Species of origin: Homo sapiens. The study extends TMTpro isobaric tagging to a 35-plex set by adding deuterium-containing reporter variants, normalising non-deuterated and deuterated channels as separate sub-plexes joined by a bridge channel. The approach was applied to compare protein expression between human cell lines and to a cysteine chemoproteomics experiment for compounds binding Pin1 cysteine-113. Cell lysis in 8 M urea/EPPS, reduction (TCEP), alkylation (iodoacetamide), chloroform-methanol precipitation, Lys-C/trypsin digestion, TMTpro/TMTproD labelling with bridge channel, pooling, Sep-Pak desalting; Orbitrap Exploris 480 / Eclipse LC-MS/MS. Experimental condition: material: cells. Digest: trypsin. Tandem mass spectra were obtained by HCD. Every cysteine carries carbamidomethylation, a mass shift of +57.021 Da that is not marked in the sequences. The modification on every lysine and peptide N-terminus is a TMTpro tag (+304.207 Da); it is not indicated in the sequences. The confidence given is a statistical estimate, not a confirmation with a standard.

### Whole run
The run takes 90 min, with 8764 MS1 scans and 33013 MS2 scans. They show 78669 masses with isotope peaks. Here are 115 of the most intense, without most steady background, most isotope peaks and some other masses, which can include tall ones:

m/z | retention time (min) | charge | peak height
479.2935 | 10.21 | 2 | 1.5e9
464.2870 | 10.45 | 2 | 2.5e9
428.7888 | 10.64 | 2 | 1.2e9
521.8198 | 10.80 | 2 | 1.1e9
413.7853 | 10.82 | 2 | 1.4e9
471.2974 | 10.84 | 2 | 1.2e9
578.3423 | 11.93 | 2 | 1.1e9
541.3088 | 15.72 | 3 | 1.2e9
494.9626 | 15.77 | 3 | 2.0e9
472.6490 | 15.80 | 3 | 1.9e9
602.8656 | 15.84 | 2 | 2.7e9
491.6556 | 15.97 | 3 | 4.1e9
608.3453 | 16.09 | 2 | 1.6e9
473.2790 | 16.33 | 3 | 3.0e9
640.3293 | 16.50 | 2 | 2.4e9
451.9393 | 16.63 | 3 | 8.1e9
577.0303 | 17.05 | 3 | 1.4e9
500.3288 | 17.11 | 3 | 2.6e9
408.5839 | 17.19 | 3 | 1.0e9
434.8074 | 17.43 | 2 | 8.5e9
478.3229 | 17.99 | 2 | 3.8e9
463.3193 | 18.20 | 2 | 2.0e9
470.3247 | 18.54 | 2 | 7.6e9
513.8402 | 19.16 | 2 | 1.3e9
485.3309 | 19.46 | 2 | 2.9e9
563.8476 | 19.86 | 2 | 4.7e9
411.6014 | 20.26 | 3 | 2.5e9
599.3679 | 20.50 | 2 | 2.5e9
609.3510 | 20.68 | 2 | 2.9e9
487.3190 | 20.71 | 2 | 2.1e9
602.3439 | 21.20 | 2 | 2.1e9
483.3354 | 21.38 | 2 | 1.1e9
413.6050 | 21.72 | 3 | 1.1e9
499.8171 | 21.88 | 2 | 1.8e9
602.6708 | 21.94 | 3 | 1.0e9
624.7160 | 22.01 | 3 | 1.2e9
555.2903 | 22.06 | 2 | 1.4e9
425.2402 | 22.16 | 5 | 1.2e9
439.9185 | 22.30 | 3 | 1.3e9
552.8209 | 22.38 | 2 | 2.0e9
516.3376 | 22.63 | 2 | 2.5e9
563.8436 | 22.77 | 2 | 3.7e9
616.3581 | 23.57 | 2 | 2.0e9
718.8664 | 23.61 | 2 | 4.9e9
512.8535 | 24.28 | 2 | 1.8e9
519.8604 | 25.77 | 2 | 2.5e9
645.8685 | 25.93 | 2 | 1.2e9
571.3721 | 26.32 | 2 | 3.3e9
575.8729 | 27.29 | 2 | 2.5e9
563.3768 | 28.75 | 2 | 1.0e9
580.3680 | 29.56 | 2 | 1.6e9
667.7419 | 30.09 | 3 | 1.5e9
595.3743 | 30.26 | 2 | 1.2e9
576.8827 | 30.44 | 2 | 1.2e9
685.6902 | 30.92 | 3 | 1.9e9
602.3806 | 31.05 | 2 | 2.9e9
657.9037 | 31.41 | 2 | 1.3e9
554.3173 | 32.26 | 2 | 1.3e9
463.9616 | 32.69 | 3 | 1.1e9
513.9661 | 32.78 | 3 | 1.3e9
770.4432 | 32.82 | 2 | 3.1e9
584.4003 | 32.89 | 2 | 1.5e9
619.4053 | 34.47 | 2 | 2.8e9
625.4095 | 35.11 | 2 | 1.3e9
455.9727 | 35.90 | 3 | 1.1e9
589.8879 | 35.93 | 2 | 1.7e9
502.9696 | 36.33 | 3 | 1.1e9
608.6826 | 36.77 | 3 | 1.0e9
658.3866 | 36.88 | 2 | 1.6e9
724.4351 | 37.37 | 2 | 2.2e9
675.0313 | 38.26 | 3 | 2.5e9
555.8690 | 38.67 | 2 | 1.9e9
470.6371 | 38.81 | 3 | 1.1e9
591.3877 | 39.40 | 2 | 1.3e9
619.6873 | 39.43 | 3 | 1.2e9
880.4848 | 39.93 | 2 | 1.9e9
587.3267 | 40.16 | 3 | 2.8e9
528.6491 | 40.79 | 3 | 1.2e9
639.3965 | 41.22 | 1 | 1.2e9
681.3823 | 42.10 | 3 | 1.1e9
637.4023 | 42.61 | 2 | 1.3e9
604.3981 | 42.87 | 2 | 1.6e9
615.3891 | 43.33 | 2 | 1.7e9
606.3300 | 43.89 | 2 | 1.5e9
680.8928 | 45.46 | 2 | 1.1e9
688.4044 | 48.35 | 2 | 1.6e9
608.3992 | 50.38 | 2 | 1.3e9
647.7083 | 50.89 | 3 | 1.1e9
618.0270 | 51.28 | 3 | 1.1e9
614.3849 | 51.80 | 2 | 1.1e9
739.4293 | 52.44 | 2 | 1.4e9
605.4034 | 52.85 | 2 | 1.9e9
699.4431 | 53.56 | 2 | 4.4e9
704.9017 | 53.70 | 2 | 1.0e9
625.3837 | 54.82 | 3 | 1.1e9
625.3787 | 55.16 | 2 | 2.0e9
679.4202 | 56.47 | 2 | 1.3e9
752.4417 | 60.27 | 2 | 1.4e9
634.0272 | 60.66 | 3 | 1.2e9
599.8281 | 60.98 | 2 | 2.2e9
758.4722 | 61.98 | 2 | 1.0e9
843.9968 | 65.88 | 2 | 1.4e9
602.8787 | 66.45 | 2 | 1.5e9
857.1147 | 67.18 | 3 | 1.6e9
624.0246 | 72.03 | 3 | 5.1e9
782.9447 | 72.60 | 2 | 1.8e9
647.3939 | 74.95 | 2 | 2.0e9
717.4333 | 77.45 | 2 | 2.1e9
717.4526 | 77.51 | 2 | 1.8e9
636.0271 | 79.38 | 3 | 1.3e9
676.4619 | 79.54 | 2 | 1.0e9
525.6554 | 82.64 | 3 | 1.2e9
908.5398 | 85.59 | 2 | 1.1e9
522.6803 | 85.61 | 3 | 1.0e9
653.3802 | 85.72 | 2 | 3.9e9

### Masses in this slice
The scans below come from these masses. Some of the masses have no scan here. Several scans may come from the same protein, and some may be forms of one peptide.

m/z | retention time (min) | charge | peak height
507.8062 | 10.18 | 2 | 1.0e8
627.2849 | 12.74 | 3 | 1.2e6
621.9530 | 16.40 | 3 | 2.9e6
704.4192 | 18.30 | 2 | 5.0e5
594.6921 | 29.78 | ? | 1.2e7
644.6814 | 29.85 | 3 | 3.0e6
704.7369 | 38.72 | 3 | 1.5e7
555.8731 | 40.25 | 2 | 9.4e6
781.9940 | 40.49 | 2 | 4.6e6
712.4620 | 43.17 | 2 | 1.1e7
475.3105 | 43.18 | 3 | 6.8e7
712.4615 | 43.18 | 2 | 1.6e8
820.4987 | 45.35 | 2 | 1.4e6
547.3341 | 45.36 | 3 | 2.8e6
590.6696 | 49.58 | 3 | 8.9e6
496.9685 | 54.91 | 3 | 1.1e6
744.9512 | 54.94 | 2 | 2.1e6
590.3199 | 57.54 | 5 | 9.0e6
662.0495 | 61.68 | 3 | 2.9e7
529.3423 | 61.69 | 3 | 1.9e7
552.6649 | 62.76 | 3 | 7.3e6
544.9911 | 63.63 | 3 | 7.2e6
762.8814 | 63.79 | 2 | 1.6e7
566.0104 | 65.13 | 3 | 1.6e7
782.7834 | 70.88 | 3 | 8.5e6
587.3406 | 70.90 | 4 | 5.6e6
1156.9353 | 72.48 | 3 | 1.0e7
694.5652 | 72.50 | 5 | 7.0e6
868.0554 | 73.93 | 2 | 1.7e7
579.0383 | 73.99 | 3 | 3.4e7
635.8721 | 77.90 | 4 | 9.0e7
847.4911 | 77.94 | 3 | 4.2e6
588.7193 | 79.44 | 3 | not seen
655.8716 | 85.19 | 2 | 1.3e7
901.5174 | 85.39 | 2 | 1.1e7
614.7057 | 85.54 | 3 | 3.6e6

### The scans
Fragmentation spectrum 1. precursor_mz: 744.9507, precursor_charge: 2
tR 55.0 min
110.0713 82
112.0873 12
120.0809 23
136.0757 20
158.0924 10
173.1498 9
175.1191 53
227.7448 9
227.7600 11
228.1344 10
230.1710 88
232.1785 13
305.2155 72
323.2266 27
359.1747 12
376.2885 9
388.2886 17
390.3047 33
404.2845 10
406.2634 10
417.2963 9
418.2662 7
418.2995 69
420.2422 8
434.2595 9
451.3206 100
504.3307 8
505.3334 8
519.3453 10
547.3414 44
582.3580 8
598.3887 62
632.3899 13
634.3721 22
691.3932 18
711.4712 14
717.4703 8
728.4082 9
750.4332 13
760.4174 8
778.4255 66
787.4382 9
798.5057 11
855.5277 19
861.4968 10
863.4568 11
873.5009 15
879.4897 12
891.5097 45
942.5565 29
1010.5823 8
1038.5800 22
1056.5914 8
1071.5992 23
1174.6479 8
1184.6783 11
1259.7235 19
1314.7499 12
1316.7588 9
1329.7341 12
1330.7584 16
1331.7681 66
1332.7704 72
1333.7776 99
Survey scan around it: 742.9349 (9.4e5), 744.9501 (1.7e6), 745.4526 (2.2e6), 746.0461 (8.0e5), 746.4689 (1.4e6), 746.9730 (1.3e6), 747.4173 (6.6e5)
Matched peaks: 451.32 (y1 +K), 598.39 (y2 +F), 711.47 (y3 +I), 798.51 (y4 +S), 855.53 (y5 +G), 942.56 (y6 +S), 1071.60 (y7 +E), 418.30 (b1 +L), 547.34 (b2 +E), 634.37 (b3 +S), 691.39 (b4 +G), 778.43 (b5 +S), 891.51 (b6 +I), 1038.58 (b7 +F), 760.42 (b5-H2O), 873.50 (b6-H2O), 390.30 (a1), 519.35 (a2), 750.43 (a5), 1010.58 (a7), 120.08 (immonium F), 305.22 (tag ion)
Best hit: LESGSIFK
Confidence: almost certain
Protein: Eukaryotic peptide chain release factor GTP-binding subunit ERF3B (GSPT2, Q8IYD1)

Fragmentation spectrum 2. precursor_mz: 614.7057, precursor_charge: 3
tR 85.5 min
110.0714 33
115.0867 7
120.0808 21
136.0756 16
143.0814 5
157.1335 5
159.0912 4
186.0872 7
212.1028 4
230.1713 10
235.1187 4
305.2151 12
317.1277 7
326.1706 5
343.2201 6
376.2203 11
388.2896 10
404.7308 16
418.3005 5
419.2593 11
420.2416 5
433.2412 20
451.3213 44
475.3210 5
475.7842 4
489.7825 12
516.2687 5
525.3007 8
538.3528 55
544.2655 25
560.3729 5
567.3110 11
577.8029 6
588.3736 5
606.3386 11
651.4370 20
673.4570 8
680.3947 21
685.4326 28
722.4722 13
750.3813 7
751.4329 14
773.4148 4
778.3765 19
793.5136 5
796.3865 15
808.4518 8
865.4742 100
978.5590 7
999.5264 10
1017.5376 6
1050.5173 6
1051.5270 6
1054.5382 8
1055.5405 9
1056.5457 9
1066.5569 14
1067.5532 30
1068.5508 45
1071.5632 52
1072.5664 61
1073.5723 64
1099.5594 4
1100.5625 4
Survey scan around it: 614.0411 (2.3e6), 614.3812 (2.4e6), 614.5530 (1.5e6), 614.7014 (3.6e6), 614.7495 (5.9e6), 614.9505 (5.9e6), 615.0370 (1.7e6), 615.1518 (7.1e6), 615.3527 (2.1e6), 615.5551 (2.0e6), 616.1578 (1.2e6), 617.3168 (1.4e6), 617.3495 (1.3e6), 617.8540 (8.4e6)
Matched peaks: 451.32 (y1 +K), 538.35 (y2 +S), 651.44 (y3 +I), 722.47 (y4 +A), 793.51 (y5 +A), 420.24 (b1 +D), 567.31 (b2 +F), 680.39 (b3 +L), 751.43 (b4 +A), 808.45 (b5 +G), 865.47 (b6 +G), 978.56 (b7 +I), 186.09 (int AGG), 120.08 (immonium F), 305.22 (tag ion)
Best hit: DFLAGGIAAAISK
Confidence: almost certain
Protein: ADP/ATP translocase 3 (SLC25A6, P12236)

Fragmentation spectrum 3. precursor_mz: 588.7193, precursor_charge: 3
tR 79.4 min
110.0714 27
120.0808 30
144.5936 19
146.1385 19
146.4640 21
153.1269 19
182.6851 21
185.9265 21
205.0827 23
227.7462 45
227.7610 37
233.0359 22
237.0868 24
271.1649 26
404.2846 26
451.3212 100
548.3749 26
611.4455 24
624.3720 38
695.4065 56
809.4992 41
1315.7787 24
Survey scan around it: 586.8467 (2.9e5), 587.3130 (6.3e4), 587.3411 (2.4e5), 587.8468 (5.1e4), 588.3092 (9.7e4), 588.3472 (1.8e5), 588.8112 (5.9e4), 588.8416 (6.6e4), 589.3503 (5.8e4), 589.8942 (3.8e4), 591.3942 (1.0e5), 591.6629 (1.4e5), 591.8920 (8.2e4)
Matched peaks: none made
Best hit: none found

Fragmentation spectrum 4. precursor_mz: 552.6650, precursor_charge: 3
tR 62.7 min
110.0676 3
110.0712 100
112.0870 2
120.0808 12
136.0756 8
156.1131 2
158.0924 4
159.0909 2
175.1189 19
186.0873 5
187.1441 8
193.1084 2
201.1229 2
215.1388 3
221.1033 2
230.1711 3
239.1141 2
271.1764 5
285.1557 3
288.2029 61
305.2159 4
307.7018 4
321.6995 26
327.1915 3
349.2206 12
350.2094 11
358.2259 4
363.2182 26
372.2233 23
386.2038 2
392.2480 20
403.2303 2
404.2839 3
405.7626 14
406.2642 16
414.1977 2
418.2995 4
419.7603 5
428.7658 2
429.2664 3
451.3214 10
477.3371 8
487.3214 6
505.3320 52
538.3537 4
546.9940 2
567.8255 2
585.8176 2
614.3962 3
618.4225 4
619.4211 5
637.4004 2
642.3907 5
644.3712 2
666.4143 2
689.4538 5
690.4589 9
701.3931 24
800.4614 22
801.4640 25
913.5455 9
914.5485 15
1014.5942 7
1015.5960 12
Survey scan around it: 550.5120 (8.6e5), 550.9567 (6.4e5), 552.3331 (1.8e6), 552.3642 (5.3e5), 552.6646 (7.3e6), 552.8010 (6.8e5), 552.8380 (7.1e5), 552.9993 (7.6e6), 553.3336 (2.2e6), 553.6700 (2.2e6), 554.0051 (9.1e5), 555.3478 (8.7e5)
Matched peaks: 175.12 (y1 +R), 288.20 (y2 +L), 403.23 (y3 +D), 644.37 (y5 +QL), 701.39 (y6 +G), 800.46 (y7 +V), 913.55 (y8 +L), 1014.59 (y9 +T), 392.25 (b1 +S), 505.33 (b2 +L), 642.39 (b3 +H), 321.70 (b3^2), 372.22 (b4^2 +T), 428.77 (b5^2 +L), 158.09 (y1-NH3), 271.18 (y2-NH3), 386.20 (y3-NH3), 487.32 (b2-H2O), 363.22 (b4-H2O^2), 419.76 (b5-H2O^2), 477.34 (a2), 614.40 (a3), 546.99 (p-NH3^3), 186.09 (int GQ), 187.14 (int TL-CO), 215.14 (int TL), 221.10 (int HT-H2O), 239.11 (int HT), 285.16 (int VGQ), 414.20 (int GQLD), 110.07 (immonium H), 112.09 (immonium R-NH3), 305.22 (tag ion)
Best hit: SLHTLVGQLDLR
Confidence: almost certain
Protein: MAP3K12-binding inhibitory protein 1 (MBIP, Q9NS73)

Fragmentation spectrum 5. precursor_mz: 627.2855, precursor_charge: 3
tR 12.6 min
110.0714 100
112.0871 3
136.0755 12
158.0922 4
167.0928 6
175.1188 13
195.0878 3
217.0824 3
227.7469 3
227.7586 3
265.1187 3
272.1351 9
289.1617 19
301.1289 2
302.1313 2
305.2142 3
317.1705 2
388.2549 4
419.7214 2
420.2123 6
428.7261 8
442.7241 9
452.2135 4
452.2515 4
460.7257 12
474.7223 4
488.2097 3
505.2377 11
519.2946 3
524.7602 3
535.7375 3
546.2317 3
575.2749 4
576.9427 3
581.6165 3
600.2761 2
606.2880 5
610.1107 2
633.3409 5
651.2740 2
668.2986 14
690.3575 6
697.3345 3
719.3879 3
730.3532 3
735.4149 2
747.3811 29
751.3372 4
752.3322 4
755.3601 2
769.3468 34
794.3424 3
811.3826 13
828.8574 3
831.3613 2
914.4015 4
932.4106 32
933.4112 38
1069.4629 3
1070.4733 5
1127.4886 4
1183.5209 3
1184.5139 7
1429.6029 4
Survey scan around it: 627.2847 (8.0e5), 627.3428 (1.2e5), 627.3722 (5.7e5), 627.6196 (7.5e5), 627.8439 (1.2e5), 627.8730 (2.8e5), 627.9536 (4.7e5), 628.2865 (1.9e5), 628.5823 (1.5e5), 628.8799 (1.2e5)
Matched peaks: 175.12 (y1 +R), 289.16 (y2 +N), 505.24 (y4 +SE), 668.30 (y5 +Y), 769.35 (y6 +T), 932.41 (y7 +Y), 1069.46 (y8 +H), 1183.52 (y10 +GG), 452.25 (b1 +M[Oxidation]), 697.33 (b3 +MN), 811.38 (b5 +GG), 474.72 (b6^2 +H), 158.09 (y1-NH3), 272.14 (y2-NH3), 488.21 (y4-NH3), 651.27 (y5-NH3), 751.34 (y6-H2O), 914.40 (y7-H2O), 519.29 (b2-CH4SO), 690.36 (b4-CH4SO), 747.38 (b5-CH4SO), 794.34 (b5-NH3), 167.09 (int GH-CO), 195.09 (int GH), 217.08 (int SE), 265.12 (int YT), 301.13 (int HY), 110.07 (immonium H), 112.09 (immonium R-NH3), 136.08 (immonium Y), 305.21 (tag ion)
Best hit: M[Oxidation]MNGGHYTYSENR
Confidence: highly likely
Protein: Parkinson disease protein 7 (PARK7, Q99497)

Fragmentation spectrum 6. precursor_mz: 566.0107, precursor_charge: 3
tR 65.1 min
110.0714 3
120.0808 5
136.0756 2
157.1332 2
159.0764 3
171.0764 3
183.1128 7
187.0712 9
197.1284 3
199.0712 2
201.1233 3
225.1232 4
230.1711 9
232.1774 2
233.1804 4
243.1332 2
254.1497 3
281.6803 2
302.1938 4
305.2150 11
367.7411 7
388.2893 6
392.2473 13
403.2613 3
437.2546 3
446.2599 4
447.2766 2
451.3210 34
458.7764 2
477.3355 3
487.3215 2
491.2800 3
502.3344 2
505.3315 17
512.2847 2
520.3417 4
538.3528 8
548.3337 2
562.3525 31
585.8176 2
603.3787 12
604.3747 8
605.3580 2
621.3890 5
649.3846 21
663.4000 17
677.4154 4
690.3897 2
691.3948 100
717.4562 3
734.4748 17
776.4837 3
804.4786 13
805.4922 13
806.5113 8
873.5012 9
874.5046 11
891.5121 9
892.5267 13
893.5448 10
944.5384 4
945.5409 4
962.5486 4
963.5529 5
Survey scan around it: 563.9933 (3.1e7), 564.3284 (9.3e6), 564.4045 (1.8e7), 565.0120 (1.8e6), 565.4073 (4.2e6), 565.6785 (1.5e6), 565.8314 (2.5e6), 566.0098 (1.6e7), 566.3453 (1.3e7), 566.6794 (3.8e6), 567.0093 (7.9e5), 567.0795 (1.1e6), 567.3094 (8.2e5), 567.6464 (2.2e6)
Matched peaks: 451.32 (y1 +K), 538.35 (y2 +S), 621.39 (y3 +T[Dehydrated]), 734.47 (y4 +L), 367.74 (y4^2), 403.26 (y5^2 +A), 392.25 (b1 +S), 505.33 (b2 +L), 562.35 (b3 +G), 691.39 (b4 +E), 804.48 (b5 +I), 891.51 (b6 +S), 962.55 (b7 +A), 520.34 (y2-H2O), 603.38 (y3-H2O), 302.19 (y3-H2O^2), 487.32 (b2-H2O), 873.50 (b6-H2O), 944.54 (b7-H2O), 477.34 (a2), 663.40 (a4), 776.48 (a5), 159.08 (int SA), 171.08 (int T[Dehydrated]S), 183.11 (int IS-H2O), 187.07 (int GE), 197.13 (int LT[Dehydrated]), 201.12 (int IS), 225.12 (int EI-H2O), 243.13 (int EI), 305.22 (tag ion), 945.54 (b7-H2O 13C)
Best hit: SLGEISALT[Dehydrated]SK
Confidence: more likely than not
Close rivals: SLGEISALTS[Dehydrated]K (less likely)
The site of the modification is ambiguous.
Protein: Vinculin (VCL, P18206)

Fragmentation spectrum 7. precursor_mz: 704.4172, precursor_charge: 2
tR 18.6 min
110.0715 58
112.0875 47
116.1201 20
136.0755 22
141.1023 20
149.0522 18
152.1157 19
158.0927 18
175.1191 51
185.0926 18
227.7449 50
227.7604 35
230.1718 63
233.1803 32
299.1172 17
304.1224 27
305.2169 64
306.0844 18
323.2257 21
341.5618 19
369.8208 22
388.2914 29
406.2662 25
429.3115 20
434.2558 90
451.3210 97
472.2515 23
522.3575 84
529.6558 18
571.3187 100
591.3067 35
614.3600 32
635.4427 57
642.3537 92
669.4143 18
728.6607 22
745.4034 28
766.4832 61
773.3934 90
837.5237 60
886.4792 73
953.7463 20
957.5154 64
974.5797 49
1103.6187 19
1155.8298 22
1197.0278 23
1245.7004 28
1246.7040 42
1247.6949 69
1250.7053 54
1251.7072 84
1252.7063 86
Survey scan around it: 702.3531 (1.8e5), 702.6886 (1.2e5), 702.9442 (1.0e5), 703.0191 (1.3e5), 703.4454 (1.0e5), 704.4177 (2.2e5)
Matched peaks: 451.32 (y1 +K), 522.36 (y2 +A), 635.44 (y3 +L), 766.48 (y4 +M), 837.52 (y5 +A), 974.58 (y6 +H), 434.26 (b1 +E), 571.32 (b2 +H), 642.35 (b3 +A), 773.39 (b4 +M), 886.48 (b5 +L), 957.52 (b6 +A), 406.27 (a1), 614.36 (a3), 745.40 (a4), 110.07 (immonium H), 305.22 (tag ion)
Best hit: EHAMLAK
Confidence: almost certain
Protein: Eukaryotic peptide chain release factor GTP-binding subunit ERF3B (GSPT2, Q8IYD1) (or a close relative)

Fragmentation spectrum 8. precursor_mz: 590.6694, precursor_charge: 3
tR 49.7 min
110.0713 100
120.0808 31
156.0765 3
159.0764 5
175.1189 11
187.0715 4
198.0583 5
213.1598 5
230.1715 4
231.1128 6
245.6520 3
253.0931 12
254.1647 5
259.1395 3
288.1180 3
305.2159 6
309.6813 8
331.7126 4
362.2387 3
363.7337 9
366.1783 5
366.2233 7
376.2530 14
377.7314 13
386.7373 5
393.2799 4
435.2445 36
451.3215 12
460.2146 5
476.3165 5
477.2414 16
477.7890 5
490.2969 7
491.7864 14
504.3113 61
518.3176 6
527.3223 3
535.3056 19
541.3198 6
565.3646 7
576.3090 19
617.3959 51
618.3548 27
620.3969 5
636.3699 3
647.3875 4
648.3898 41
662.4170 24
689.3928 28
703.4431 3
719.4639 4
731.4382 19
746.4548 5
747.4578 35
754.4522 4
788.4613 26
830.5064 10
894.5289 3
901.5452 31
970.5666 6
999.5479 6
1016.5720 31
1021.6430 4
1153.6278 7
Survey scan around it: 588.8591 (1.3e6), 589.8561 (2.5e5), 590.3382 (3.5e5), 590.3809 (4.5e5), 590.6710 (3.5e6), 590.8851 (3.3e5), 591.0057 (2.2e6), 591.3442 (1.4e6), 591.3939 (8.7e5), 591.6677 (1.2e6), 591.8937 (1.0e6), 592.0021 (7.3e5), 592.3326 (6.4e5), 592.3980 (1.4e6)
Matched peaks: 451.32 (y1 +K), 565.36 (y2 +N), 662.42 (y3 +P), 331.71 (y3^2), 362.24 (b1 +G), 490.30 (b2 +Q), 618.35 (b3 +Q), 731.44 (b4 +L), 830.51 (b5 +V), 703.44 (a4), 305.22 (tag ion)
Best hit: GQQLVMM[Oxidation]PNK
Confidence: about even
Close rivals: GQQLVM[Oxidation]MPNK (about even)
The site of the modification is ambiguous.
Protein: Eukaryotic peptide chain release factor GTP-binding subunit ERF3B (GSPT2, Q8IYD1) (or a close relative)

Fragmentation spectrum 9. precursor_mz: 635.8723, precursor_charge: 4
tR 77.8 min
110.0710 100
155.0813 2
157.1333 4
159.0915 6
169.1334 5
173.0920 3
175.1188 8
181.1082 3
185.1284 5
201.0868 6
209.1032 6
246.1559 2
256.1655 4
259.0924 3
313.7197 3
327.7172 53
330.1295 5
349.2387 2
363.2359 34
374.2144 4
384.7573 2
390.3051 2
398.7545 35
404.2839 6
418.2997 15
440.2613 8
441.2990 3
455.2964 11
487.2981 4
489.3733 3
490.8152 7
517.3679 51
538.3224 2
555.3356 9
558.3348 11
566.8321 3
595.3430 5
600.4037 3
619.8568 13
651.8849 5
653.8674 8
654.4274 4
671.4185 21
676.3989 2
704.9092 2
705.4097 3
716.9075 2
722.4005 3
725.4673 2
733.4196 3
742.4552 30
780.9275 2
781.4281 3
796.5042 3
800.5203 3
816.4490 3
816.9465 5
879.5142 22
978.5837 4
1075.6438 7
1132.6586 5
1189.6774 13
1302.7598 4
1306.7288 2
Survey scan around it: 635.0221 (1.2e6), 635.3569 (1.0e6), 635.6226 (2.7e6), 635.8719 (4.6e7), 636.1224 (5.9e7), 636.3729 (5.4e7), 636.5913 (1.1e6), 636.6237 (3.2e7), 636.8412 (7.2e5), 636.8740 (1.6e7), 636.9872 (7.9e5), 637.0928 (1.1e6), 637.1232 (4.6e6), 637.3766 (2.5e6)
Matched peaks: 175.12 (y1 +R), 246.16 (y2 +A), 374.21 (y3 +Q), 487.30 (y4 +I), 558.33 (y5 +A), 671.42 (y6 +L), 742.46 (y7 +A), 879.51 (y8 +H), 440.26 (y8^2), 978.58 (y9 +V), 1075.64 (y10 +P), 538.32 (y10^2), 1132.66 (y11 +G), 566.83 (y11^2), 1189.68 (y12 +G), 595.34 (y12^2), 1302.76 (y13 +L), 651.88 (y13^2), 780.93 (y15^2 +EE), 816.45 (y16^2 +A), 418.30 (b1 +L), 517.37 (b2 +V), 654.43 (b3 +H), 327.72 (b3^2), 725.47 (b4 +A), 363.24 (b4^2), 796.50 (b5 +A), 398.75 (b5^2), 455.30 (b6^2 +L), 490.82 (b7^2 +A), 555.34 (b8^2 +E), 619.86 (b9^2 +E), 676.40 (b10^2 +L), 704.91 (b11^2 +G), 733.42 (b12^2 +G), 390.31 (a1), 489.37 (a2), 155.08 (int GP), 157.13 (int AL-CO), 173.09 (int AE-CO), 181.11 (int HA-CO), 185.13 (int AL), 201.09 (int AE), 209.10 (int HA), 256.17 (int AAL), 259.09 (int EE), 330.13 (int AEE), 110.07 (immonium H), 705.41 (b11^2 13C), 781.43 (y15^2 13C), 816.95 (y16^2 13C)
Best hit: LVHAALAEELGGPVHALAIQAR
Confidence: almost certain
Protein: BolA-like protein 1 (BOLA1, Q9Y3E2)

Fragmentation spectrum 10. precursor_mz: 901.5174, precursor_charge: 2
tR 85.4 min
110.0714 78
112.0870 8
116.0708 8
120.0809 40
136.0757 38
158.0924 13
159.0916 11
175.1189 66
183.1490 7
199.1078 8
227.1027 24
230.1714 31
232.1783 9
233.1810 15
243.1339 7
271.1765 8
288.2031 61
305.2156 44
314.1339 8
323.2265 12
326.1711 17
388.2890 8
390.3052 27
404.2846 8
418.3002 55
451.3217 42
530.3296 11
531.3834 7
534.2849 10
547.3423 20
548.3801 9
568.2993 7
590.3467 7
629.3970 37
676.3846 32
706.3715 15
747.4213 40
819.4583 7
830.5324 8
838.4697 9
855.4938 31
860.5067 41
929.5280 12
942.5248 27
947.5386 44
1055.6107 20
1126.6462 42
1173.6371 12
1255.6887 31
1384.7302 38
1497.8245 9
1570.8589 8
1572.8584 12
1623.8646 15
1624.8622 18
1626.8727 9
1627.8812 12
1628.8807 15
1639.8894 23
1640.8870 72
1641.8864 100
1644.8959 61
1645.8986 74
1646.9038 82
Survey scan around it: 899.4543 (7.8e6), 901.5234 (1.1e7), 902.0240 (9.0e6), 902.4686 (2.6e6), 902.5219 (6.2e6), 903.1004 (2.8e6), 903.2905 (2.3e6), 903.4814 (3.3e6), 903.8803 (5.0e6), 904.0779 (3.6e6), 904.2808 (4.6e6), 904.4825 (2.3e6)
Matched peaks: 175.12 (y1 +R), 288.20 (y2 +L), 530.33 (y4 +LE), 629.40 (y5 +V), 855.49 (y7 +PE), 942.52 (y8 +S), 1055.61 (y9 +L), 1126.65 (y10 +A), 1255.69 (y11 +E), 1384.73 (y12 +E), 418.30 (b1 +L), 547.34 (b2 +E), 676.38 (b3 +E), 747.42 (b4 +A), 860.51 (b5 +L), 947.54 (b6 +S), 1173.64 (b8 +PE), 158.09 (y1-NH3), 271.18 (y2-NH3), 838.47 (y7-NH3), 929.53 (b6-H2O), 390.31 (a1), 199.11 (int PE-CO), 227.10 (int PE), 243.13 (int LE), 314.13 (int SPE), 326.17 (int PEV), 568.30 (int PEVLE), 112.09 (immonium R-NH3), 305.22 (tag ion)
Best hit: LEEALSPEVLELR
Confidence: almost certain
Protein: BolA-like protein 1 (BOLA1, Q9Y3E2)

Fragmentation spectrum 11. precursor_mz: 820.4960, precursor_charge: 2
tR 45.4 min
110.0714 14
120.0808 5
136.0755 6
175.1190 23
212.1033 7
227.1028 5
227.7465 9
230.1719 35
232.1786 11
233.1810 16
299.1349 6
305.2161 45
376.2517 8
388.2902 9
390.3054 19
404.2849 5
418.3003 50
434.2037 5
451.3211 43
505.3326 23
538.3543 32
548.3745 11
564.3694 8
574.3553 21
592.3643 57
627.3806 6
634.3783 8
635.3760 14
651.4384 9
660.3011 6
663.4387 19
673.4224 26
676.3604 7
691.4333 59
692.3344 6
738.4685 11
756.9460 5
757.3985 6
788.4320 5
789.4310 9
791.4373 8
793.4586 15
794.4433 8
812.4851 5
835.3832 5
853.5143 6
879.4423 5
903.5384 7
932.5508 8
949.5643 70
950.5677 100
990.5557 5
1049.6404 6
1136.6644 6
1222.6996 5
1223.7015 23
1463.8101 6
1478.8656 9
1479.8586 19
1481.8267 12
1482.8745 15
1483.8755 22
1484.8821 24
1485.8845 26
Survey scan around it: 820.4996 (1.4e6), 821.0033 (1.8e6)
Matched peaks: 451.32 (y1 +K), 538.35 (y2 +S), 651.44 (y3 +L), 738.47 (y4 +S), 949.56 (y6 +PN), 1222.70 (y9 +SSV), 418.30 (b1 +I), 505.33 (b2 +S), 592.36 (b3 +S), 691.43 (b4 +V), 574.36 (b3-H2O), 673.42 (b4-H2O), 390.31 (a1), 564.37 (a3), 663.44 (a4), 212.10 (int PN), 299.13 (int PNS), 305.22 (tag ion)
Best hit: ISSVPNSLSK
Confidence: almost certain
Protein: DENN domain-containing protein 4C (DENND4C, Q5VZ89)

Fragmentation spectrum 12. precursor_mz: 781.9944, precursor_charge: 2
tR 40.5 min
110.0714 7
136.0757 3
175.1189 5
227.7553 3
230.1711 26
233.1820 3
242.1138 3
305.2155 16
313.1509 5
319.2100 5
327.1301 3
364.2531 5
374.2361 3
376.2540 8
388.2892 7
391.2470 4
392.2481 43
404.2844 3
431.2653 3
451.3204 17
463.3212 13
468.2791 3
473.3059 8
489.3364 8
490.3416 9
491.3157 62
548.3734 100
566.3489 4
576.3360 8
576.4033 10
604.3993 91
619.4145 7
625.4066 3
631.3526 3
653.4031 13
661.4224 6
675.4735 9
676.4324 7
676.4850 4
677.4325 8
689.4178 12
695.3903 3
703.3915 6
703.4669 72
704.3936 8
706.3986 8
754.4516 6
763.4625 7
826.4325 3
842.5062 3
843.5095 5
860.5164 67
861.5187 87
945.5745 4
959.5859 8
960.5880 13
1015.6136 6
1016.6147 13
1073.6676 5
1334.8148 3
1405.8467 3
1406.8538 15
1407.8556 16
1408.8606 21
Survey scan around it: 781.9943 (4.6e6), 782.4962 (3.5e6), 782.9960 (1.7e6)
Matched peaks: 451.32 (y1 +K), 548.37 (y2 +P), 619.41 (y3 +A), 676.43 (y4 +G), 763.46 (y5 +S), 860.52 (y6 +P), 959.59 (y7 +V), 392.25 (b1 +S), 491.32 (b2 +V), 604.40 (b3 +I), 703.47 (b4 +V), 1015.61 (b8), 842.51 (y6-H2O), 473.31 (b2-H2O), 364.25 (a1), 463.32 (a2), 576.40 (a3), 675.47 (a4), 242.11 (int PSG), 313.15 (int PSGA), 305.22 (tag ion)
Best hit: SVIVPSGAPK
Confidence: almost certain
Protein: Eukaryotic peptide chain release factor GTP-binding subunit ERF3B (GSPT2, Q8IYD1)

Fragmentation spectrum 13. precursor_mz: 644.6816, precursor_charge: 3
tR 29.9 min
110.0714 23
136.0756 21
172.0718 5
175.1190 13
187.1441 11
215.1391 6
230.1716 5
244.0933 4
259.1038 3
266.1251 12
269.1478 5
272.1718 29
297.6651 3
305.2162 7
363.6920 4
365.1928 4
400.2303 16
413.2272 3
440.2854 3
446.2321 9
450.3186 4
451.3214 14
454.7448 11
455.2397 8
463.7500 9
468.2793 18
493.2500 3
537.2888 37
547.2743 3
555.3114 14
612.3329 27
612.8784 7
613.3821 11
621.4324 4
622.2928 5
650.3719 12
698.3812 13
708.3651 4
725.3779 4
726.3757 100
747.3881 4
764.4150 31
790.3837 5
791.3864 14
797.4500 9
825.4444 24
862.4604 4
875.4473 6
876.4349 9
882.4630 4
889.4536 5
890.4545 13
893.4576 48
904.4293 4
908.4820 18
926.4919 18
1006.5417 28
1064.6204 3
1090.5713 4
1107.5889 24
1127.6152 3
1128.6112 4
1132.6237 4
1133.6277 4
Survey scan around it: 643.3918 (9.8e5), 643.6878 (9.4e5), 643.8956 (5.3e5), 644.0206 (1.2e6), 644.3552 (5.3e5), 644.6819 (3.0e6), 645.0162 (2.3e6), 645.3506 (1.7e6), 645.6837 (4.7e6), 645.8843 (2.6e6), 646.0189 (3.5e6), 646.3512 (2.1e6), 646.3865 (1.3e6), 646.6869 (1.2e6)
Matched peaks: 175.12 (y1 +R), 272.17 (y2 +P), 400.23 (y3 +Q), 537.29 (y4 +H), 269.15 (y4^2), 650.37 (y5 +I), 764.42 (y6 +N), 893.46 (y7 +E), 1006.54 (y8 +I), 1107.59 (y9 +T), 468.28 (b1 +Y), 555.31 (b2 +S), 612.33 (b3 +G), 726.38 (b4 +N), 825.44 (b5 +V), 926.49 (b6 +T), 747.39 (y6-NH3), 875.45 (y7-H2O), 876.43 (y7-NH3), 1090.57 (y9-NH3), 708.37 (b4-H2O), 908.48 (b6-H2O), 440.29 (a1), 698.38 (a4), 797.45 (a5), 172.07 (int GN), 187.14 (int TI-CO), 215.14 (int TI), 244.09 (int EN), 259.10 (int SGN), 266.13 (int HQ), 365.19 (int NIH), 493.25 (int NIHQ), 110.07 (immonium H), 136.08 (immonium Y), 305.22 (tag ion)
Best hit: YSGNVTIENIHQPR
Confidence: almost certain
Protein: Ubiquitin carboxyl-terminal hydrolase 45 (USP45, Q70EL2)

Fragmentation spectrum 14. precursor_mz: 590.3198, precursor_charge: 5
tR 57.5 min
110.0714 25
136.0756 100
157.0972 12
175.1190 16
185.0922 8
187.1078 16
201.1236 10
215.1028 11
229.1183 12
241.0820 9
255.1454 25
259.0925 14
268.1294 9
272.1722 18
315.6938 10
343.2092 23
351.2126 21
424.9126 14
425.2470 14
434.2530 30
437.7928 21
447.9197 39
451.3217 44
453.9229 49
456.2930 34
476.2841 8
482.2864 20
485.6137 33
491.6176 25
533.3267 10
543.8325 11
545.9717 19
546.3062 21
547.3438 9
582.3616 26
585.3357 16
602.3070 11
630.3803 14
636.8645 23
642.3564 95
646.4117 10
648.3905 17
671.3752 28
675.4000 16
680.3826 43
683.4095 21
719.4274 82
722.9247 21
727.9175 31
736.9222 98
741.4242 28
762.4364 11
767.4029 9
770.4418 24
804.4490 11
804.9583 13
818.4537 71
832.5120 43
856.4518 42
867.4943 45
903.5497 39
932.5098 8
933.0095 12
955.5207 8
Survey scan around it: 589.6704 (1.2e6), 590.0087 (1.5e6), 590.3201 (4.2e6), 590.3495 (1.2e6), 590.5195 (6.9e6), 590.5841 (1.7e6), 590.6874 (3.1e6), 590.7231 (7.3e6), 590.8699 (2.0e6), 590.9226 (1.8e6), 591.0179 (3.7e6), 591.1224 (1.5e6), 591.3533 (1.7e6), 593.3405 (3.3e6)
Matched peaks: 175.12 (y1 +R), 272.17 (y2 +P), 343.21 (y3 +A), 456.29 (y4 +I), 585.34 (y5 +E), 642.36 (y6 +G), 741.42 (y7 +V), 856.45 (y8 +D), 955.52 (y9 +V), 437.79 (b2^2 +KH), 543.83 (b4^2 +PD), 636.86 (b6^2 +AD), 424.91 (b6^3), 680.38 (b7^2 +S), 453.92 (b7^3), 736.92 (b8^2 +L), 491.62 (b8^3), 818.45 (b9^2 +Y), 545.97 (b9^3), 932.51 (b11^2 +VE), 255.15 (y2-NH3), 671.38 (b7-H2O^2), 727.92 (b8-H2O^2), 157.10 (int VG), 187.11 (int VD-CO), 201.12 (int SL), 215.10 (int VD), 229.12 (int VE), 241.08 (int EE-H2O), 259.09 (int EE), 110.07 (immonium H), 136.08 (immonium Y), 425.25 (b6^3 13C), 546.31 (b9^3 13C), 933.01 (b11^2 13C)
Best hit: KHPDADSLYVEEVDVGEIAPR
Confidence: almost certain
Protein: Aminoacyl tRNA synthase complex-interacting multifunctional protein 1 (AIMP1, Q12904)

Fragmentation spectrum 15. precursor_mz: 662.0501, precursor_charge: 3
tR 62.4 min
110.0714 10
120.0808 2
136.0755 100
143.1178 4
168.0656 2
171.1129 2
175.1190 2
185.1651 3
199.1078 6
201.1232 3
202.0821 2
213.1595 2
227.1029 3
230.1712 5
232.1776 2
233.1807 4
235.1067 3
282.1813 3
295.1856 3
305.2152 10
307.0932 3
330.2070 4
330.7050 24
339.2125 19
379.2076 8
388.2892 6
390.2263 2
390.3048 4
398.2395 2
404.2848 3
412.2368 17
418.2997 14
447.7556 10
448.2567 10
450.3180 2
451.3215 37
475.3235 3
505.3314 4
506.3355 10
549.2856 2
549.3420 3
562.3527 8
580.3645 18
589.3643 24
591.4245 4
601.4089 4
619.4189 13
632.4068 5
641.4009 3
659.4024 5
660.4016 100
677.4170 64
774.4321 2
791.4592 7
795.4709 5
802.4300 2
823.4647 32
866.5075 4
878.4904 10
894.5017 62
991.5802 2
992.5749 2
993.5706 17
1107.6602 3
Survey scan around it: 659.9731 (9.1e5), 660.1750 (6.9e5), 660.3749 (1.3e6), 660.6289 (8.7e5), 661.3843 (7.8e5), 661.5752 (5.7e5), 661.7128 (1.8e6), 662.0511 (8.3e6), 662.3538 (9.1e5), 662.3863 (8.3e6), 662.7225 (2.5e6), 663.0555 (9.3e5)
Matched peaks: 451.32 (y1 +K), 580.36 (y2 +E), 677.42 (y3 +P), 339.21 (y3^2), 791.46 (y4 +N), 878.49 (y5 +S), 991.58 (y6 +L), 418.30 (b1 +I), 475.32 (b2 +G), 589.36 (b3 +N), 660.40 (b4 +A), 823.46 (b5 +Y), 894.50 (b6 +A), 993.57 (b7 +V), 562.35 (y2-H2O), 659.40 (y3-H2O), 330.21 (y3-H2O^2), 774.43 (y4-NH3), 390.30 (a1), 632.41 (a4), 795.47 (a5), 866.51 (a6), 992.57 (p^2), 143.12 (int AV-CO), 171.11 (int AV), 185.17 (int VL-CO), 199.11 (int PE-CO), 201.12 (int LS), 202.08 (int SN), 213.16 (int VL), 227.10 (int PE), 235.11 (int AY), 136.08 (immonium Y), 305.22 (tag ion)
Best hit: IGNAYAVLSNPEK
Confidence: almost certain
Protein: DnaJ homolog subfamily B member 14 (DNAJB14, Q8TBM8)

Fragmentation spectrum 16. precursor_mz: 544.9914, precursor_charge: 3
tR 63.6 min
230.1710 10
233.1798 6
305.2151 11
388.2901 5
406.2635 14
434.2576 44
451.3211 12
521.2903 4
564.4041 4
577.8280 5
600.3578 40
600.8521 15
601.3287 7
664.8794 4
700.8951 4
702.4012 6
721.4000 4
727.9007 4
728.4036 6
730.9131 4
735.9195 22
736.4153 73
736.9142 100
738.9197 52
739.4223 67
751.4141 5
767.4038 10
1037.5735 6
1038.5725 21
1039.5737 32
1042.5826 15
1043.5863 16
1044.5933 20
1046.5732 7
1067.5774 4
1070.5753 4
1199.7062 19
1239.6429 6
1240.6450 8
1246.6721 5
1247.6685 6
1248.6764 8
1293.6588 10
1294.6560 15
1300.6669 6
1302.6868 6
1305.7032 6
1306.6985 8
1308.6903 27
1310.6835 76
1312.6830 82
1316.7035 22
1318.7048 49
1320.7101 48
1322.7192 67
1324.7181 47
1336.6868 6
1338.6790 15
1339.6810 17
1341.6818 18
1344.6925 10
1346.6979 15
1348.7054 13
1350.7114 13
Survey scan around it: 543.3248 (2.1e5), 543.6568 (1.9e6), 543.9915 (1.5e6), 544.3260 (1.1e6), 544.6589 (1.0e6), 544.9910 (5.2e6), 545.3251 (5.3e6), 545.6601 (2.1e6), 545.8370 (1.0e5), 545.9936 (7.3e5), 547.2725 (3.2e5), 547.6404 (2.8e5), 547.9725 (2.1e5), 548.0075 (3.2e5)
Matched peaks: none made
Best hit: no reliable match

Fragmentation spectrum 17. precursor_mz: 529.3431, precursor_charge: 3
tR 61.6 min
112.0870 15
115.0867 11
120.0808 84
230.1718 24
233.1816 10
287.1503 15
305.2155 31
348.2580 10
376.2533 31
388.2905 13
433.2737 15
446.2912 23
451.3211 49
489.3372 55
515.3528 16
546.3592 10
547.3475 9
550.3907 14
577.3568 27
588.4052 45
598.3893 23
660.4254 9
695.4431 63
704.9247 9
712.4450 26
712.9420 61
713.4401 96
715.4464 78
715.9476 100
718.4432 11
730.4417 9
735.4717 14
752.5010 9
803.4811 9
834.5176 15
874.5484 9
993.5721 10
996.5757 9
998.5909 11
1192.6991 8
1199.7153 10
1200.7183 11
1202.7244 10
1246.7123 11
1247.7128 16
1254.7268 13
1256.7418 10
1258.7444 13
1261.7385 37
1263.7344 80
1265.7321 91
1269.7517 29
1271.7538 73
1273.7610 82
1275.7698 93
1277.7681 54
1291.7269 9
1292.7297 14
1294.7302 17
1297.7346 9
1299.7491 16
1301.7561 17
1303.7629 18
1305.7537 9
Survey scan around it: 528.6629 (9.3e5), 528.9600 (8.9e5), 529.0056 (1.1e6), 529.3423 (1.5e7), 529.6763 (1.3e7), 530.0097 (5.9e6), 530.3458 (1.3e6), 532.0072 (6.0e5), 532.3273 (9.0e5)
Matched peaks: 451.32 (y1 +K), 598.39 (y2 +F), 695.44 (y3 +P), 376.25 (b1 +A), 489.34 (b2 +I), 588.41 (b3 +V), 735.47 (b4 +F), 446.29 (b5^2 +R), 834.52 (y4-NH3), 874.55 (b5-NH3), 348.26 (a1), 112.09 (immonium R-NH3), 120.08 (immonium F), 305.22 (tag ion)
Best hit: AIVFRPFK
Confidence: almost certain
Protein: DNA-directed RNA polymerase II subunit RPB7 (POLR2G, P62487)

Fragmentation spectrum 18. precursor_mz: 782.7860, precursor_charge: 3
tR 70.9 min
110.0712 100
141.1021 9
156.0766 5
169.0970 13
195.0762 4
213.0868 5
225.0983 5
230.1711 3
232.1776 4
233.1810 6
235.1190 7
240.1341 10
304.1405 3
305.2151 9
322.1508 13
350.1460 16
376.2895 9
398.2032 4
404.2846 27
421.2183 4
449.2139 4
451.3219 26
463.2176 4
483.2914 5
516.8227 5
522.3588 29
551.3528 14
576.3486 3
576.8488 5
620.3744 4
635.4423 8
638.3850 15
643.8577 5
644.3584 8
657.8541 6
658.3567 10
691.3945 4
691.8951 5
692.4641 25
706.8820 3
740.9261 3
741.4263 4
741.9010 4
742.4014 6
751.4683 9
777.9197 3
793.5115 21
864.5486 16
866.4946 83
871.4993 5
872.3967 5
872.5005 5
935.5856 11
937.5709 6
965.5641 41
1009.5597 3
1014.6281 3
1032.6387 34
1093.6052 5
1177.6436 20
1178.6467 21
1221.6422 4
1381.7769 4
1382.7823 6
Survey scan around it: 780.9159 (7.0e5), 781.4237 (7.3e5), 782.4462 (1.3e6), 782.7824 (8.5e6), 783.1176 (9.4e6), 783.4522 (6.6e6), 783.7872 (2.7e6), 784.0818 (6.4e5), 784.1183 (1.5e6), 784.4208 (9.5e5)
Matched peaks: 451.32 (y1 +K), 522.36 (y2 +A), 635.44 (y3 +L), 692.46 (y4 +G), 793.51 (y5 +T), 864.55 (y6 +A), 935.59 (y7 +A), 1032.64 (y8 +P), 516.82 (y8^2), 1381.78 (y11 +PDH), 691.39 (y11^2), 740.93 (y12^2 +V), 404.28 (b1 +V), 551.35 (b2 +F), 638.39 (b3 +S), 751.47 (b4 +L), 866.49 (b5 +D), 965.56 (b6 +V), 1177.64 (b8 +PD), 657.85 (b9^2 +H), 741.90 (b11^2 +PA), 1014.63 (y8-H2O), 576.35 (y9-H2O^2), 620.37 (b3-H2O), 376.29 (a1), 937.57 (a6), 141.10 (int PA-CO), 169.10 (int PA), 213.09 (int PD), 235.12 (int HP), 240.13 (int PAA), 350.15 (int PDH), 398.20 (int PAATG), 449.21 (int VPDH), 463.22 (int FSLD), 110.07 (immonium H), 305.22 (tag ion), 576.85 (y9-H2O^2 13C), 658.36 (b9^2 13C), 691.90 (y11^2 13C), 741.43 (y12^2 13C), 742.40 (b11^2 13C), 1178.65 (b8 13C), 1382.78 (y11 13C)
Best hit: VFSLDVPDHPAATGLAK
Confidence: almost certain
Protein: Protein phosphatase 1 regulatory subunit 29 (ELFN2, Q5R3F8)

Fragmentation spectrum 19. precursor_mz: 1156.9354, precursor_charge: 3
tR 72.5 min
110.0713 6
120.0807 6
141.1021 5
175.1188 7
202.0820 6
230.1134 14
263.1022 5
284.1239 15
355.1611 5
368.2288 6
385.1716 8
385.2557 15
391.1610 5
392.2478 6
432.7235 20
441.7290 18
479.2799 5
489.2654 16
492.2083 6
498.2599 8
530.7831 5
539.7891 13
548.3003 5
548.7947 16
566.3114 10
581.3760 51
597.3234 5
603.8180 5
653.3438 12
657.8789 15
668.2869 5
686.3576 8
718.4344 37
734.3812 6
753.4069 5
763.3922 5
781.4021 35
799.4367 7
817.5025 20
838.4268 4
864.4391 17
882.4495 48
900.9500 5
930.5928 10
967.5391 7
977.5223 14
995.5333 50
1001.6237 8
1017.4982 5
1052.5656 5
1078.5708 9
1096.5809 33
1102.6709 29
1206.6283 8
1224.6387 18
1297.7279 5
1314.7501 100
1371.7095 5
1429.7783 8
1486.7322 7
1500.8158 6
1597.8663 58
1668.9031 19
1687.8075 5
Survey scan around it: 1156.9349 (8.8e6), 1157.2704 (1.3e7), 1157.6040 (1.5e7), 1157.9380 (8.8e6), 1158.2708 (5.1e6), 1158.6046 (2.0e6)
Matched peaks: 175.12 (y1 +R), 385.26 (y3 +PI), 581.38 (y5 +PV), 718.43 (y6 +H), 817.50 (y7 +V), 930.59 (y8 +I), 1001.62 (y9 +A), 1102.67 (y10 +T), 1314.75 (y12 +PD), 657.88 (y12^2), 1429.78 (y13 +D), 1500.82 (y14 +A), 1597.87 (y15 +P), 799.44 (y15^2), 1668.90 (y16 +A), 392.25 (b1 +S), 479.28 (b2 +S), 566.31 (b3 +S), 653.34 (b4 +S), 781.40 (b5 +Q), 882.45 (b6 +T), 995.53 (b7 +L), 1096.58 (b8 +T), 1224.64 (b9 +Q), 1371.71 (b10 +F), 1486.73 (b11 +D), 1687.81 (b13 +SN), 368.23 (y3-NH3), 1297.73 (y12-NH3), 548.30 (b3-H2O), 763.39 (b5-H2O), 864.44 (b6-H2O), 977.52 (b7-H2O), 1078.57 (b8-H2O), 1206.63 (b9-H2O), 753.41 (a5), 967.54 (a7), 202.08 (int SN), 230.11 (int QT), 263.10 (int FD), 284.12 (int PAD), 355.16 (int APAD), 385.17 (int PDTA), 391.16 (int QFD), 492.21 (int TQFD), 597.32 (int PDTAIV), 110.07 (immonium H), 120.08 (immonium F)
Best hit: SSSSQTLTQFDSNIAPADPDTAIVHPVPIR
Confidence: almost certain
Protein: RalBP1-associated Eps domain-containing protein 1 (REPS1, Q96D71)

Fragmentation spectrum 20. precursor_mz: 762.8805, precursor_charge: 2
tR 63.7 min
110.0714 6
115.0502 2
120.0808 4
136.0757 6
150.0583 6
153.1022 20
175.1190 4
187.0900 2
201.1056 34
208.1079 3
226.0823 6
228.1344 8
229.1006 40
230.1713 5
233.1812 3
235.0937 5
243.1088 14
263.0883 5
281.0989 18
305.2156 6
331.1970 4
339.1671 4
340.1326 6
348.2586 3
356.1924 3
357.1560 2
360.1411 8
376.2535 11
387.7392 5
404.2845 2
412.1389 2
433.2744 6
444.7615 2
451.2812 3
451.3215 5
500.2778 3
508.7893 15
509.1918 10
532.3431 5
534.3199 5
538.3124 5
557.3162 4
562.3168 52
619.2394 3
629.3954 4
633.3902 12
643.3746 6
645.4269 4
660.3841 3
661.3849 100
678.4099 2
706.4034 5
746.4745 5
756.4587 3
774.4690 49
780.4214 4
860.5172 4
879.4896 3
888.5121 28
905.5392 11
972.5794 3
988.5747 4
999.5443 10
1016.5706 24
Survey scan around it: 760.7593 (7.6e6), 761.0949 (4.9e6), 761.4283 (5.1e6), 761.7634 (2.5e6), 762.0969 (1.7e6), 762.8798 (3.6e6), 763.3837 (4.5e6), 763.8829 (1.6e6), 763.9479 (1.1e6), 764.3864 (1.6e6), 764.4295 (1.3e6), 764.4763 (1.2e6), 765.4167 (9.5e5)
Matched peaks: 150.06 (y1 +M), 281.10 (y2 +M), 412.14 (y3 +M), 509.19 (y4 +P), 376.25 (b1 +A), 433.27 (b2 +G), 562.32 (b3 +E), 661.38 (b4 +V), 774.47 (b5 +I), 888.51 (b6 +N), 1016.57 (b7 +Q), 263.09 (y2-H2O), 643.37 (b4-H2O), 756.46 (b5-H2O), 999.54 (b7-NH3), 348.26 (a1), 534.32 (a3), 633.39 (a4), 746.47 (a5), 860.52 (a6), 988.57 (a7), 201.11 (int PM-CO), 228.13 (int IN), 229.10 (int PM), 243.11 (int NQ), 356.19 (int INQ), 360.14 (int PMM), 305.22 (tag ion)
Best hit: AGEVINQPMMM
Confidence: almost certain
Protein: Vinculin (VCL, P18206)

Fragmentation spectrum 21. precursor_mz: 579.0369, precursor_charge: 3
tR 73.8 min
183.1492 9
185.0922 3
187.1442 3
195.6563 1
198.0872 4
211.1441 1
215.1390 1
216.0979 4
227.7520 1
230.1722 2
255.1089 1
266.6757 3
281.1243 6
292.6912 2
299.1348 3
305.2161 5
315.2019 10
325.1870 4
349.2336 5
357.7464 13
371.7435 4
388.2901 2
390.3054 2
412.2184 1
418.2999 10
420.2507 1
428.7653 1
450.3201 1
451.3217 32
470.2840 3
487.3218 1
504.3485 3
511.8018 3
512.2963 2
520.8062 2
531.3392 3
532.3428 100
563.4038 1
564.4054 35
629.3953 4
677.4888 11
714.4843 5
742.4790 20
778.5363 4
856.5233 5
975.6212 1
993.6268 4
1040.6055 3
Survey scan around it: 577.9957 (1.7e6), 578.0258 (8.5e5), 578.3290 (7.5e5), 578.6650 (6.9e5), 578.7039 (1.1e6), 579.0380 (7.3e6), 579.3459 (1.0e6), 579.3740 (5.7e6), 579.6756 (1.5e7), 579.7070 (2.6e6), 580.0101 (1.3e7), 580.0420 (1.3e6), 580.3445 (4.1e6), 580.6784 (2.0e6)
Matched peaks: 451.32 (y1 +K), 564.41 (y2 +L), 677.49 (y3 +L), 778.54 (y4 +T), 993.63 (y6 +NT), 418.30 (b1 +L), 532.34 (b2 +N), 629.40 (b3 +P), 742.48 (b4 +I), 856.52 (b5 +N), 975.62 (y6-H2O), 1040.61 (b7-H2O), 390.31 (a1), 504.35 (a2), 714.48 (a4), 183.15 (int PI-CO), 187.14 (int TL-CO), 198.09 (int NT-H2O), 211.14 (int PI), 215.14 (int TL), 216.10 (int NT), 325.19 (int NPI), 305.22 (tag ion)
Best hit: LNPINTTLLK
Confidence: almost certain
Protein: Protein NDRG3 (NDRG3, Q9UGV2)

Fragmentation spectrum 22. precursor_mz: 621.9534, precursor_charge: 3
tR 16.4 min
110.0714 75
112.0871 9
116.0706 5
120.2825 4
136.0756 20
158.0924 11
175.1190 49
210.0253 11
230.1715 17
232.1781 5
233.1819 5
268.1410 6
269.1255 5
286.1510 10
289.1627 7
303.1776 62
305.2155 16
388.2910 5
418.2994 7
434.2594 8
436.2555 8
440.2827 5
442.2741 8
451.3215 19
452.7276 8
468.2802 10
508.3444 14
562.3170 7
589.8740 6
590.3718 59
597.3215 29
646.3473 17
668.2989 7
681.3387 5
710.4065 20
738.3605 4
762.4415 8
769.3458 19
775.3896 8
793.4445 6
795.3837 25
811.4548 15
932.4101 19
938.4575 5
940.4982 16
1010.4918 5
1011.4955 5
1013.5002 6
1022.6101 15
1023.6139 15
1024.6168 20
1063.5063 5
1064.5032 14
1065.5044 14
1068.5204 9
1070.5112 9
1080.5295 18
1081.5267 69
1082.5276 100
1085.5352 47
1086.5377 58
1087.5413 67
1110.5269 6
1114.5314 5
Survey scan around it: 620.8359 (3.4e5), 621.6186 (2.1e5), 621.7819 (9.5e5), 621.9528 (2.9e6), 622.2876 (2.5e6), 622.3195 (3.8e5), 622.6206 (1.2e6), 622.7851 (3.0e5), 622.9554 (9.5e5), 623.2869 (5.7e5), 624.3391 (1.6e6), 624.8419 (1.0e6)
Compared with scan 5, this peptide measures about 16.00 Da lighter. Shared peaks include that scan's y1, y2, y5, y6 and y7. Shifted by that mass: that scan's b1 to 436.26, b3 to 681.34, b5 to 795.38.
Matched peaks: 175.12 (y1 +R), 289.16 (y2 +N), 668.30 (y5 +YSE), 769.35 (y6 +T), 932.41 (y7 +Y), 436.26 (b1 +M), 681.34 (b3 +MN), 738.36 (b4 +G), 795.38 (b5 +G), 158.09 (y1-NH3), 110.07 (immonium H), 112.09 (immonium R-NH3), 136.08 (immonium Y), 305.22 (tag ion)
Best hit: MMNGGHYTYSENR
Confidence: almost certain
Protein: Parkinson disease protein 7 (PARK7, Q99497)
Probably co-isolated: YEITEQR (2+), giving 303.18 (y2), 597.32 (b2), 710.41 (b3), 775.39 (y6), 811.45 (b4), 940.50 (b5)

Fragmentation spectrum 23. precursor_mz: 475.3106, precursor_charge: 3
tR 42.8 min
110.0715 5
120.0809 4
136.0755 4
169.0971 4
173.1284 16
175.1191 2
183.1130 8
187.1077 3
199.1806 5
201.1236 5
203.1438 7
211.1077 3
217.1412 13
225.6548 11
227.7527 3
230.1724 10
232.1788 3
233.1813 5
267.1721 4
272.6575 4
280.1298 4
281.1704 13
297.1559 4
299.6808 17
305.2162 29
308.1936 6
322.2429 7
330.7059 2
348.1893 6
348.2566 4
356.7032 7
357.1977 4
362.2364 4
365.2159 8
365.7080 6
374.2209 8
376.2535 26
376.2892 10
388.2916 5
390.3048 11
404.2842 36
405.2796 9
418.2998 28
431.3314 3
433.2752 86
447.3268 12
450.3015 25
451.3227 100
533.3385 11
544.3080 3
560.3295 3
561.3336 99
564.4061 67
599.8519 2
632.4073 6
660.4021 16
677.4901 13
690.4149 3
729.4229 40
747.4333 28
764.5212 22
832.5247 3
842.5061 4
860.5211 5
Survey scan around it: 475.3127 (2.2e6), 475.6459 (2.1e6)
Matched peaks: 451.32 (y1 +K), 564.41 (y2 +L), 677.49 (y3 +L), 764.52 (y4 +S), 433.28 (b1 +Q), 561.33 (b2 +Q), 660.40 (b3 +V), 747.43 (b4 +S), 860.52 (b5 +L), 544.31 (b2-NH3), 729.42 (b4-H2O), 842.51 (b5-H2O), 405.28 (a1), 533.34 (a2), 632.41 (a3), 832.52 (a5), 169.10 (int VS-H2O), 173.13 (int SL-CO), 183.11 (int SL-H2O), 187.11 (int VS), 201.12 (int SL), 305.22 (tag ion)
Best hit: QQVSLLK
Confidence: almost certain
Protein: Aminoacyl tRNA synthase complex-interacting multifunctional protein 1 (AIMP1, Q12904)

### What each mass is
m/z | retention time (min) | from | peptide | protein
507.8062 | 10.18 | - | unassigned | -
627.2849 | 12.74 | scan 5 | M[Oxidation]MNGGHYTYSENR | PARK7
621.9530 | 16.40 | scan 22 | MMNGGHYTYSENR | PARK7
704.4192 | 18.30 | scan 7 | EHAMLAK | GSPT2 (or a close relative)
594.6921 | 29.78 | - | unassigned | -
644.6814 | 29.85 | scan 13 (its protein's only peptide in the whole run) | YSGNVTIENIHQPR | USP45 (rests on one peptide)
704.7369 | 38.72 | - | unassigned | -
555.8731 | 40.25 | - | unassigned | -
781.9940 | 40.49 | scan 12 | SVIVPSGAPK | GSPT2
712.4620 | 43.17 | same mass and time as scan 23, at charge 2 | QQVSLLK | AIMP1
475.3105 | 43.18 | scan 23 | QQVSLLK | AIMP1
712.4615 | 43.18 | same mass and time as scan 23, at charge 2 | QQVSLLK | AIMP1
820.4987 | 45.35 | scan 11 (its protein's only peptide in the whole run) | ISSVPNSLSK | DENND4C (rests on one peptide)
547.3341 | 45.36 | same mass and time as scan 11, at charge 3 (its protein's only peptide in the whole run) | ISSVPNSLSK | DENND4C (rests on one peptide)
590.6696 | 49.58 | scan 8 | GQQLVMM[Oxidation]PNK (site uncertain) | GSPT2 (or a close relative)
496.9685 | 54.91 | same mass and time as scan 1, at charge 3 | LESGSIFK | GSPT2
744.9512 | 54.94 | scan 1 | LESGSIFK | GSPT2
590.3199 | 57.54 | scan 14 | KHPDADSLYVEEVDVGEIAPR | AIMP1
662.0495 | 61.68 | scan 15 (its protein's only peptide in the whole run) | IGNAYAVLSNPEK | DNAJB14 (rests on one peptide)
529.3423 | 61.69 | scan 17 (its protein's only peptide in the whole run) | AIVFRPFK | POLR2G (rests on one peptide)
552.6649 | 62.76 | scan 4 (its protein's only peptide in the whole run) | SLHTLVGQLDLR | MBIP (rests on one peptide)
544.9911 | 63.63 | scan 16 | unassigned | -
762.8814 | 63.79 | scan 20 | AGEVINQPMMM | VCL
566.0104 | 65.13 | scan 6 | SLGEISALT[Dehydrated]SK (site uncertain) | VCL
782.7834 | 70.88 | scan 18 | VFSLDVPDHPAATGLAK | ELFN2
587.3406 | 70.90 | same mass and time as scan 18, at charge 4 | VFSLDVPDHPAATGLAK | ELFN2
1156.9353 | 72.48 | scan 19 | SSSSQTLTQFDSNIAPADPDTAIVHPVPIR | REPS1
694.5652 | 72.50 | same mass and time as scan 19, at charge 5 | SSSSQTLTQFDSNIAPADPDTAIVHPVPIR | REPS1
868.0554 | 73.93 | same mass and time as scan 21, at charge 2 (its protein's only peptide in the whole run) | LNPINTTLLK | NDRG3 (rests on one peptide)
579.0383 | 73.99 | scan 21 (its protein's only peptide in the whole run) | LNPINTTLLK | NDRG3 (rests on one peptide)
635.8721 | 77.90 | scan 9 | LVHAALAEELGGPVHALAIQAR | BOLA1
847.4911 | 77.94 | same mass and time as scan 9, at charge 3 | LVHAALAEELGGPVHALAIQAR | BOLA1
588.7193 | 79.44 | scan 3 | unassigned | -
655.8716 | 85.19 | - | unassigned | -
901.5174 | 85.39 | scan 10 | LEEALSPEVLELR | BOLA1
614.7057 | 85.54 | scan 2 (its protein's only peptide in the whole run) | DFLAGGIAAAISK | SLC25A6 (rests on one peptide)

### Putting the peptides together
- Scans 1, 7, 8 and 12: 4 peptides of Eukaryotic peptide chain release factor GTP-binding subunit ERF3B (GSPT2, Q8IYD1). These scans cover residues 191-200, 331-337 and 450-467 of its 628 residues. 2 of the peptides could also come from a close relative.
- Scans 6 and 20: 2 peptides of Vinculin (VCL, P18206). These scans cover residues 434-444 and 890-900 of its 1134 residues.
- Scans 9 and 10: 2 peptides of BolA-like protein 1 (BOLA1, Q9Y3E2). These scans cover residues 40-52 and 88-109 of its 137 residues.
- Scans 14 and 23: 2 peptides of Aminoacyl tRNA synthase complex-interacting multifunctional protein 1 (AIMP1, Q12904). These scans cover residues 27-33 and 167-187 of its 312 residues.